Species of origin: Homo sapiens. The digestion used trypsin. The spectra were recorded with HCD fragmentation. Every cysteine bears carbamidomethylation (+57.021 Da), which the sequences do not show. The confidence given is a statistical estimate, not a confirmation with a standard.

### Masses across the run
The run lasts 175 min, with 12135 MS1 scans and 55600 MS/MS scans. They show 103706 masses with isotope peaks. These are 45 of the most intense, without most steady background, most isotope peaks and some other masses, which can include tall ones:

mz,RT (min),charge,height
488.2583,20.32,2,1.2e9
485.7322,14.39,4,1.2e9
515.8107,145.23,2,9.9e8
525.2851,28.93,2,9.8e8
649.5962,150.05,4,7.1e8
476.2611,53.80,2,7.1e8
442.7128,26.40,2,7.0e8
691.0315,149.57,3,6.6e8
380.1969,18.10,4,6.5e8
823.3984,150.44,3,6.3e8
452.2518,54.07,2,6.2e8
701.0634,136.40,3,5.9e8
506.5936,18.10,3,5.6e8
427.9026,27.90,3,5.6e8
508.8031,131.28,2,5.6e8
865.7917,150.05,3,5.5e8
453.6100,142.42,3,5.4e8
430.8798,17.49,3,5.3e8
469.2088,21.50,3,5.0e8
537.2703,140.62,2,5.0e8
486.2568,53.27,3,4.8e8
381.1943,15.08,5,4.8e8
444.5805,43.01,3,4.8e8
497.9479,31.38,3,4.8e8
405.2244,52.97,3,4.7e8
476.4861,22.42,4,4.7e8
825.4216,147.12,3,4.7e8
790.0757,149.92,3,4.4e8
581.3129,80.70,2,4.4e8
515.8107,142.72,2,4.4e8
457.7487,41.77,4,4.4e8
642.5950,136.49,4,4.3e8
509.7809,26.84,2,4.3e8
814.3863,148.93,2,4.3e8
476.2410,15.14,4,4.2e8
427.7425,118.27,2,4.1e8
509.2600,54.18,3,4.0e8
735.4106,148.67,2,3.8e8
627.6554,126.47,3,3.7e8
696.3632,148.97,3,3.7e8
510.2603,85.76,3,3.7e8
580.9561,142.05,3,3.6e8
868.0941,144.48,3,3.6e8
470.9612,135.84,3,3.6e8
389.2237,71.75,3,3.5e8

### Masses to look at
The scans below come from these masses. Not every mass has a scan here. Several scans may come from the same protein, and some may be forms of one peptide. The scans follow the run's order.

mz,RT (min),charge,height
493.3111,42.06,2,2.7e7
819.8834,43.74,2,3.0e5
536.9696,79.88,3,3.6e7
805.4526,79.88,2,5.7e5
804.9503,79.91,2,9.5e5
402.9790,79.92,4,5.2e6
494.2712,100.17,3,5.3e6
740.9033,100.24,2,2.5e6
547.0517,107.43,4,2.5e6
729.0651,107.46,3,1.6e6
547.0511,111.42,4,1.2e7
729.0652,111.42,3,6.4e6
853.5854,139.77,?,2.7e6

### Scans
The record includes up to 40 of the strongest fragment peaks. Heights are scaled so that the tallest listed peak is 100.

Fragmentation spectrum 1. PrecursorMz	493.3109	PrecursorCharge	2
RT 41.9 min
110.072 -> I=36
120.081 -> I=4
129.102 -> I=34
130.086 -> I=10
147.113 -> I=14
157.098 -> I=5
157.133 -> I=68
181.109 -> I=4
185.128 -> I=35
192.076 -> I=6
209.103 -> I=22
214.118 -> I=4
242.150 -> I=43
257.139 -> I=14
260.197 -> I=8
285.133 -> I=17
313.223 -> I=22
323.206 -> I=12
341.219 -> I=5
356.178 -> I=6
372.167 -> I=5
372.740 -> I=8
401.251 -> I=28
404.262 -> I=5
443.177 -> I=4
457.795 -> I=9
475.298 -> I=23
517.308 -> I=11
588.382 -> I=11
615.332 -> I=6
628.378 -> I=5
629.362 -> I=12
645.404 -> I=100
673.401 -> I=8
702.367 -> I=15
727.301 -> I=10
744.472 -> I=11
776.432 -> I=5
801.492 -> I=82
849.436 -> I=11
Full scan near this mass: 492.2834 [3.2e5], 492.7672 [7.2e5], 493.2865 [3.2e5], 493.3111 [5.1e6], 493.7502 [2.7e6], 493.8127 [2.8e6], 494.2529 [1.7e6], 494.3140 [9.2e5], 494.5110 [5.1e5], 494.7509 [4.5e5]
What each peak is:
147.113	y1 +K
404.262	y3 +TR
475.298	y4 +A
588.382	y5 +L
645.404	y6 +G
323.206	y6++
744.472	y7 +V
372.740	y7++
801.492	y8 +G
401.251	y8++
457.795	y9++ +L
185.128	b2 +AL
242.150	b3 +G
341.219	b4 +V
129.102	y1-H2O
130.086	y1-NH3
628.378	y6-NH3
157.133	a2
313.223	a4
157.098	internal-GV
214.118	internal-GVG
First choice: ALGVGLATRK
Reliability: 99%
Likely co-fragmented peptide: HFSPEELK (2+, m/z 493.75): y2 260.197, b2 285.133, b3 372.167, y5 615.332, y6 702.367, b6 727.301, y7 849.436

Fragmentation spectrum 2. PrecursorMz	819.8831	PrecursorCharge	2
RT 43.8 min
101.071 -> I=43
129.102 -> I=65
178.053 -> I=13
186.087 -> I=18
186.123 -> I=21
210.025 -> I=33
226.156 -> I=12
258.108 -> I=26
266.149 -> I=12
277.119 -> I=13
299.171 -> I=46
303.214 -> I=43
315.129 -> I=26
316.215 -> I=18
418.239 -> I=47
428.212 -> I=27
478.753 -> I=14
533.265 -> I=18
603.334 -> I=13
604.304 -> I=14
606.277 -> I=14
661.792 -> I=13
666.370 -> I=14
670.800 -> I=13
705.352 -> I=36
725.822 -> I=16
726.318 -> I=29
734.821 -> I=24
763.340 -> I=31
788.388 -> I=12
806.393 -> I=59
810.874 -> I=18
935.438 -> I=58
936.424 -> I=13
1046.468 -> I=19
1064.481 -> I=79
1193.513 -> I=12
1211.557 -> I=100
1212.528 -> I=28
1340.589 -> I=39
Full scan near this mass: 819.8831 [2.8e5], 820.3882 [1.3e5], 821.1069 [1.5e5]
What each peak is:
303.214	y2 +RK
418.239	y3 +N[Deamidated]
533.265	y4 +D
604.304	y5 +A
705.352	y6 +T
806.393	y7 +T
935.438	y8 +E
1064.481	y9 +E
1211.557	y10 +F
606.277	y10++
1340.589	y11 +E
670.800	y11++
734.821	y12++ +Q
763.340	y13++ +G
299.171	b3 +LGQ
428.212	b4 +E
129.102	y1-H2O
788.388	y7-H2O
1046.468	y9-H2O
661.792	y11-H2O++
725.822	y12-H2O++
726.318	y12-NH3++
810.874	p-H2O++
186.087	internal-GQ
258.108	internal-QE
277.119	internal-EF
315.129	internal-GQE
101.071	imm(Q)
First choice: LGQEFEETTADN[Deamidated]RK
Reliability: 99%

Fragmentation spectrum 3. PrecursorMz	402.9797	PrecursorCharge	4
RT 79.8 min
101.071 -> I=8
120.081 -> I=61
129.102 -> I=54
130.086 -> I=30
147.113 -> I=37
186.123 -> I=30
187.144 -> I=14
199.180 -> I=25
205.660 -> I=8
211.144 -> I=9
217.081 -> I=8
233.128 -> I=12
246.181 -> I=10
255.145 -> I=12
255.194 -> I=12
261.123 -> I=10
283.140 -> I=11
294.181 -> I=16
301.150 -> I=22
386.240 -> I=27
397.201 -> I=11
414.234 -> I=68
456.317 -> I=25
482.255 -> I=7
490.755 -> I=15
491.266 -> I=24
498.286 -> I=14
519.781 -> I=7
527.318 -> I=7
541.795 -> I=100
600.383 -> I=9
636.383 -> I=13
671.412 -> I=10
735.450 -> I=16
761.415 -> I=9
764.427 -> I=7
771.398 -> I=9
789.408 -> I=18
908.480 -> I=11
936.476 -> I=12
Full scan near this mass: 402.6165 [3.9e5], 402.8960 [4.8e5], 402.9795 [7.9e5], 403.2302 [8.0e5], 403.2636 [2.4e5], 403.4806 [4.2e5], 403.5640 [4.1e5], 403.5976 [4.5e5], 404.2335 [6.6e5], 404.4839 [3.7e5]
What each peak is:
147.113	y1 +K
294.181	y2 +F
482.255	y4 +ST
491.266	y8++
541.795	y9++ +T
186.123	b2 +KG
301.150	b3 +D
414.234	b4 +I
527.318	b5 +I
129.102	y1-H2O
130.086	y1-NH3
283.140	b3-H2O
386.240	a4
217.081	internal-ES
120.081	imm(F)
First choice: KGDIITIRTESTFK
Reliability: 99%

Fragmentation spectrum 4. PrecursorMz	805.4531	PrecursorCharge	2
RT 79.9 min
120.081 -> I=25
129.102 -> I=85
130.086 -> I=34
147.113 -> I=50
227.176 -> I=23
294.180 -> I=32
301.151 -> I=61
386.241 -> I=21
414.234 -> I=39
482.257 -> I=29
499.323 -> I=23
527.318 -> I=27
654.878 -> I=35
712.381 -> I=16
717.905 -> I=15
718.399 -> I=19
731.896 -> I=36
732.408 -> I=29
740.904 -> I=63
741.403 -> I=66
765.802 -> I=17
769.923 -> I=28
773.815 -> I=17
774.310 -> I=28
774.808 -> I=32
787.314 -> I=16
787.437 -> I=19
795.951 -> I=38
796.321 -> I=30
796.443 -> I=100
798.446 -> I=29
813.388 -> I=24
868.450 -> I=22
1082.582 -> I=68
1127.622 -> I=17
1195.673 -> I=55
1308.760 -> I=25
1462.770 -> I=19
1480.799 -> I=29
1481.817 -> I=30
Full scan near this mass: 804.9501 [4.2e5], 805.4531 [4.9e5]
What each peak is:
147.113	y1 +K
294.180	y2 +F
482.257	y4 +ST
868.450	y7 +RTE
1082.582	y9 +TI
1195.673	y10 +I
1308.760	y11 +I
654.878	y11++
712.381	y12++ +D
1480.799	y13 +G
740.904	y13++
301.151	b3 +KGD
414.234	b4 +I
527.318	b5 +I
1462.770	b13
731.896	b13++
129.102	y1-H2O
130.086	y1-NH3
386.241	a4
499.323	a5
795.951	p-H2O++
796.443	p-NH3++
227.176	internal-II
120.081	imm(F)
741.403	y13++ 13C
First choice: KGDIITIRTESTFK with an M+1 precursor
Reliability: 99%

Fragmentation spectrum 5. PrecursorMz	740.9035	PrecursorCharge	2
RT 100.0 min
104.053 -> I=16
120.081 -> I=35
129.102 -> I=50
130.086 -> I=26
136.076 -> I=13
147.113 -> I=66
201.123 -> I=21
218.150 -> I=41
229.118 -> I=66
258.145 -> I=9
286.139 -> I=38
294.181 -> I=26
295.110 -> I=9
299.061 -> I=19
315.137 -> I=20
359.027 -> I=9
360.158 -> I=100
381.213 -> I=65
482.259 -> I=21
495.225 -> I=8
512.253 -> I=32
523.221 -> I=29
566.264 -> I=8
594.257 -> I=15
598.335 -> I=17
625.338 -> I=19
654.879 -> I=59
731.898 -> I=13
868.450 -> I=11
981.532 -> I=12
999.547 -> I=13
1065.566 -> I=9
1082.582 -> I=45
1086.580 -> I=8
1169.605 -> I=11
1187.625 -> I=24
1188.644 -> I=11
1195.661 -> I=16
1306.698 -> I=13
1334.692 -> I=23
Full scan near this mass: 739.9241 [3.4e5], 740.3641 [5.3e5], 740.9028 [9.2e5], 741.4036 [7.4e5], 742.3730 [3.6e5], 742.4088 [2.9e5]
Compared with scan 3, this peptide measures about 128.10 Da lighter. The peaks in common include that scan's y1, y2 and y4. Shifted by that mass: that scan's b4 to 286.139 (b3 here).
What each peak is:
147.113	y1 +K
294.181	y2 +F
482.259	y4 +ST
868.450	y7 +RTE
981.532	y8 +I
1082.582	y9 +T
1195.661	y10 +I
598.335	y10++
654.879	y11++ +I
286.139	b3 +GDI
999.547	b9
1086.580	b10 +S
1187.625	b11 +T
1334.692	b12 +F
129.102	y1-H2O
130.086	y1-NH3
381.213	b4-H2O
1169.605	b11-H2O
258.145	a3
1306.698	a12
731.898	p-H2O++
201.123	internal-DI-CO
229.118	internal-DI
120.081	imm(F)
First choice: GDIITIRTESTFK
Reliability: 99%

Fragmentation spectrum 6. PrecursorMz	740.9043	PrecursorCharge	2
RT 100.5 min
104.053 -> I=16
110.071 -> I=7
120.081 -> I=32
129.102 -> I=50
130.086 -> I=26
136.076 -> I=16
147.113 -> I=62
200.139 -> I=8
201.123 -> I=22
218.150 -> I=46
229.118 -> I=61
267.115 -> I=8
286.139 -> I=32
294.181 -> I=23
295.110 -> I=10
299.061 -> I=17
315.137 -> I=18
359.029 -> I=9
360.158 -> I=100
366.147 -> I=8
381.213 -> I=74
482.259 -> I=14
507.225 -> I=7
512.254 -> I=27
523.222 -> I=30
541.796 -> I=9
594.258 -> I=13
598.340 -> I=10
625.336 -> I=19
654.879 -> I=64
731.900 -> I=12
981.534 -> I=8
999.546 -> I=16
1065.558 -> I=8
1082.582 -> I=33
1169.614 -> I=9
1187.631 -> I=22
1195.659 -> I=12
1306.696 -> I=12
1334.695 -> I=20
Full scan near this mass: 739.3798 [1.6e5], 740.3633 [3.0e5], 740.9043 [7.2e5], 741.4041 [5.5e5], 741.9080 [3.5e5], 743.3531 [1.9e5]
The same precursor as scan 5. The peaks in common include scan 5's y1, y2, y4, y8, y9, y10, y10++ and y11++.
What each peak is:
147.113	y1 +K
294.181	y2 +F
482.259	y4 +ST
981.534	y8
1082.582	y9 +T
541.796	y9++
1195.659	y10 +I
598.340	y10++
654.879	y11++ +I
286.139	b3 +GDI
999.546	b9
1187.631	b11 +ST
1334.695	b12 +F
129.102	y1-H2O
130.086	y1-NH3
1065.558	y9-NH3
381.213	b4-H2O
1169.614	b11-H2O
1306.696	a12
731.900	p-H2O++
201.123	internal-DI-CO
229.118	internal-DI
120.081	imm(F)
First choice: GDIITIRTESTFK
Reliability: 99%

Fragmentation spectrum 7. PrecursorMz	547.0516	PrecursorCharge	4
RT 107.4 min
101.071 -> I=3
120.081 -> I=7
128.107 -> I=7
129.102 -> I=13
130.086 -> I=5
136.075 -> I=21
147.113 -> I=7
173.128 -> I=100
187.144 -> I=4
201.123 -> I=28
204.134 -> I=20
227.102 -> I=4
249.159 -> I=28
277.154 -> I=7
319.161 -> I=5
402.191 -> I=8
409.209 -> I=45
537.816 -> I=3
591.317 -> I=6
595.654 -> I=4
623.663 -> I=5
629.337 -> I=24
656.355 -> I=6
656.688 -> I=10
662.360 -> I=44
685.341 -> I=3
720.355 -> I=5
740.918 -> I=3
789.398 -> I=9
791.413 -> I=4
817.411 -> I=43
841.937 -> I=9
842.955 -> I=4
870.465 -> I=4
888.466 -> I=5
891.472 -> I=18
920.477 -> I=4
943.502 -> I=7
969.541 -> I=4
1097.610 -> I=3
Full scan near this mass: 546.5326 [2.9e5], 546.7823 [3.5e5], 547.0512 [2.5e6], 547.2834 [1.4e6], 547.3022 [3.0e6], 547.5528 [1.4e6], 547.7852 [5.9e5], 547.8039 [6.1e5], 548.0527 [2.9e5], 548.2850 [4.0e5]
What each peak is:
147.113	y1 +K
204.134	y2 +G
319.161	y3 +D
789.398	y6 +QRW
888.466	y7 +V
595.654	y15+++
943.502	y16++ +T
629.337	y16+++
662.360	y17+++ +V
201.123	b2 +SI
129.102	y1-H2O
130.086	y1-NH3
173.128	a2
101.071	imm(Q)
First choice: SIVTLQRGSLNQVQRWDGK
Reliability: 90%

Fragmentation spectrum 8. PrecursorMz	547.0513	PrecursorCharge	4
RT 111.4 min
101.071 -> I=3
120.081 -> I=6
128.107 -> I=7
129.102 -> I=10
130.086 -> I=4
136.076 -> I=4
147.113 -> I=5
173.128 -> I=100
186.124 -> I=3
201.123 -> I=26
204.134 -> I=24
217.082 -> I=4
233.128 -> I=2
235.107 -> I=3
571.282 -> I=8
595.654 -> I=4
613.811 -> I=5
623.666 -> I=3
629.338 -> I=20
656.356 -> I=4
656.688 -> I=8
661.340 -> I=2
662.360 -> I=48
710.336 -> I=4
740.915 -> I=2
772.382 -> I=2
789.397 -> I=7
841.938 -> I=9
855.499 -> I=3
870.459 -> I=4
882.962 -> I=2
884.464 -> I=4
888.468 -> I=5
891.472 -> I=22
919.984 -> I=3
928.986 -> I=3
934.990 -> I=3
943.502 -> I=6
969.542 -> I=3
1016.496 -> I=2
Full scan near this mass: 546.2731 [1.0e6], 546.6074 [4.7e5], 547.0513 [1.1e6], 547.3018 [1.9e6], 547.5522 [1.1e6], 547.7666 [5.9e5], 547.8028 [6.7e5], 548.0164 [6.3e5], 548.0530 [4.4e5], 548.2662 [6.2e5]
Same precursor as scan 7, but 4 min later. Recurring here: that scan's y1, y2, y6, y7, y15+++, y16++, y16+++ and y17+++.
What each peak is:
147.113	y1 +K
204.134	y2 +G
661.340	y5 +RWD
789.397	y6 +Q
888.468	y7 +V
595.654	y15+++
943.502	y16++ +T
629.338	y16+++
662.360	y17+++ +V
201.123	b2 +SI
855.499	b8
129.102	y1-H2O
130.086	y1-NH3
186.124	y2-H2O
870.459	y7-H2O
613.811	y10-NH3++
884.464	y15-NH3++
934.990	y16-NH3++
173.128	a2
101.071	imm(Q)
First choice: SIVTLQRGSLNQVQRWDGK
Reliability: 99%

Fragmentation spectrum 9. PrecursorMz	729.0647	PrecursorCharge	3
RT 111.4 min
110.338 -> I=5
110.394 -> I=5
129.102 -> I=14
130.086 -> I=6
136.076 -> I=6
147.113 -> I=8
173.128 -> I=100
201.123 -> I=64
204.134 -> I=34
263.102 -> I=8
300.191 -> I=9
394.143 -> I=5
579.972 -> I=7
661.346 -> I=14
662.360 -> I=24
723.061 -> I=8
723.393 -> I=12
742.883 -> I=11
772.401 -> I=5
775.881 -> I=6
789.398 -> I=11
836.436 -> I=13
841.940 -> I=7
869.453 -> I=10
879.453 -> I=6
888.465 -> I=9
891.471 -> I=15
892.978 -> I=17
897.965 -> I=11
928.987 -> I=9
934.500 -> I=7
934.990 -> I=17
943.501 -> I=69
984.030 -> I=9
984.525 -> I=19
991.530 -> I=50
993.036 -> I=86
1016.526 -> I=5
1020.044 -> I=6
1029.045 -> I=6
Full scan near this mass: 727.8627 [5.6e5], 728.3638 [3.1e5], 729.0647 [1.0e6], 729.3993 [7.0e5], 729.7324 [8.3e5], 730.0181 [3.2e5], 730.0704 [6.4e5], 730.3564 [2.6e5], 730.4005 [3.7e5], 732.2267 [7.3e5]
The same neutral mass as scan 8, at another charge and at about the same time. Shared peaks include that scan's b2, y1, y2, y5, y6, y7, y16++ and y17+++.
What each peak is:
147.113	y1 +K
204.134	y2 +G
661.346	y5 +RWD
789.398	y6 +Q
888.465	y7 +V
1016.526	y8 +Q
772.401	y13++
836.436	y14++ +Q
892.978	y15++ +L
943.501	y16++ +T
993.036	y17++ +V
662.360	y17+++
201.123	b2 +SI
300.191	b3 +V
991.530	b17++
1020.044	b18++ +G
129.102	y1-H2O
130.086	y1-NH3
934.500	y16-H2O++
934.990	y16-NH3++
984.030	y17-H2O++
984.525	y17-NH3++
173.128	a2
723.061	p-H2O+++
723.393	p-NH3+++
First choice: SIVTLQRGSLNQVQRWDGK
Reliability: 99%

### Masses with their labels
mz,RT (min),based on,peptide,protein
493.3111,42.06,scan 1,ALGVGLATRK,PMP2
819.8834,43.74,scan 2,LGQEFEETTADN[Deamidated]RK,PMP2
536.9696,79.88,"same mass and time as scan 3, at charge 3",KGDIITIRTESTFK,PMP2
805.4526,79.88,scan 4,KGDIITIRTESTFK with an M+1 precursor,PMP2
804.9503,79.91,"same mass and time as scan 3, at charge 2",KGDIITIRTESTFK,PMP2
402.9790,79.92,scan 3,KGDIITIRTESTFK,PMP2
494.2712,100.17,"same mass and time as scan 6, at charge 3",GDIITIRTESTFK,PMP2
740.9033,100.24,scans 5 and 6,GDIITIRTESTFK,PMP2
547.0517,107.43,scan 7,SIVTLQRGSLNQVQRWDGK,PMP2
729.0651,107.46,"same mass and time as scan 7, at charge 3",SIVTLQRGSLNQVQRWDGK,PMP2
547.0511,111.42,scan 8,SIVTLQRGSLNQVQRWDGK,PMP2
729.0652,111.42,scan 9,SIVTLQRGSLNQVQRWDGK,PMP2
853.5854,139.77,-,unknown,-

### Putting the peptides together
- Scans 1, 2, 3, 4, 5, 6, 7, 8 and 9: 5 peptides of Myelin P2 protein (PMP2, P02689). These scans cover residues 23-32, 46-59, 67-80 and 83-101 of its 132 residues.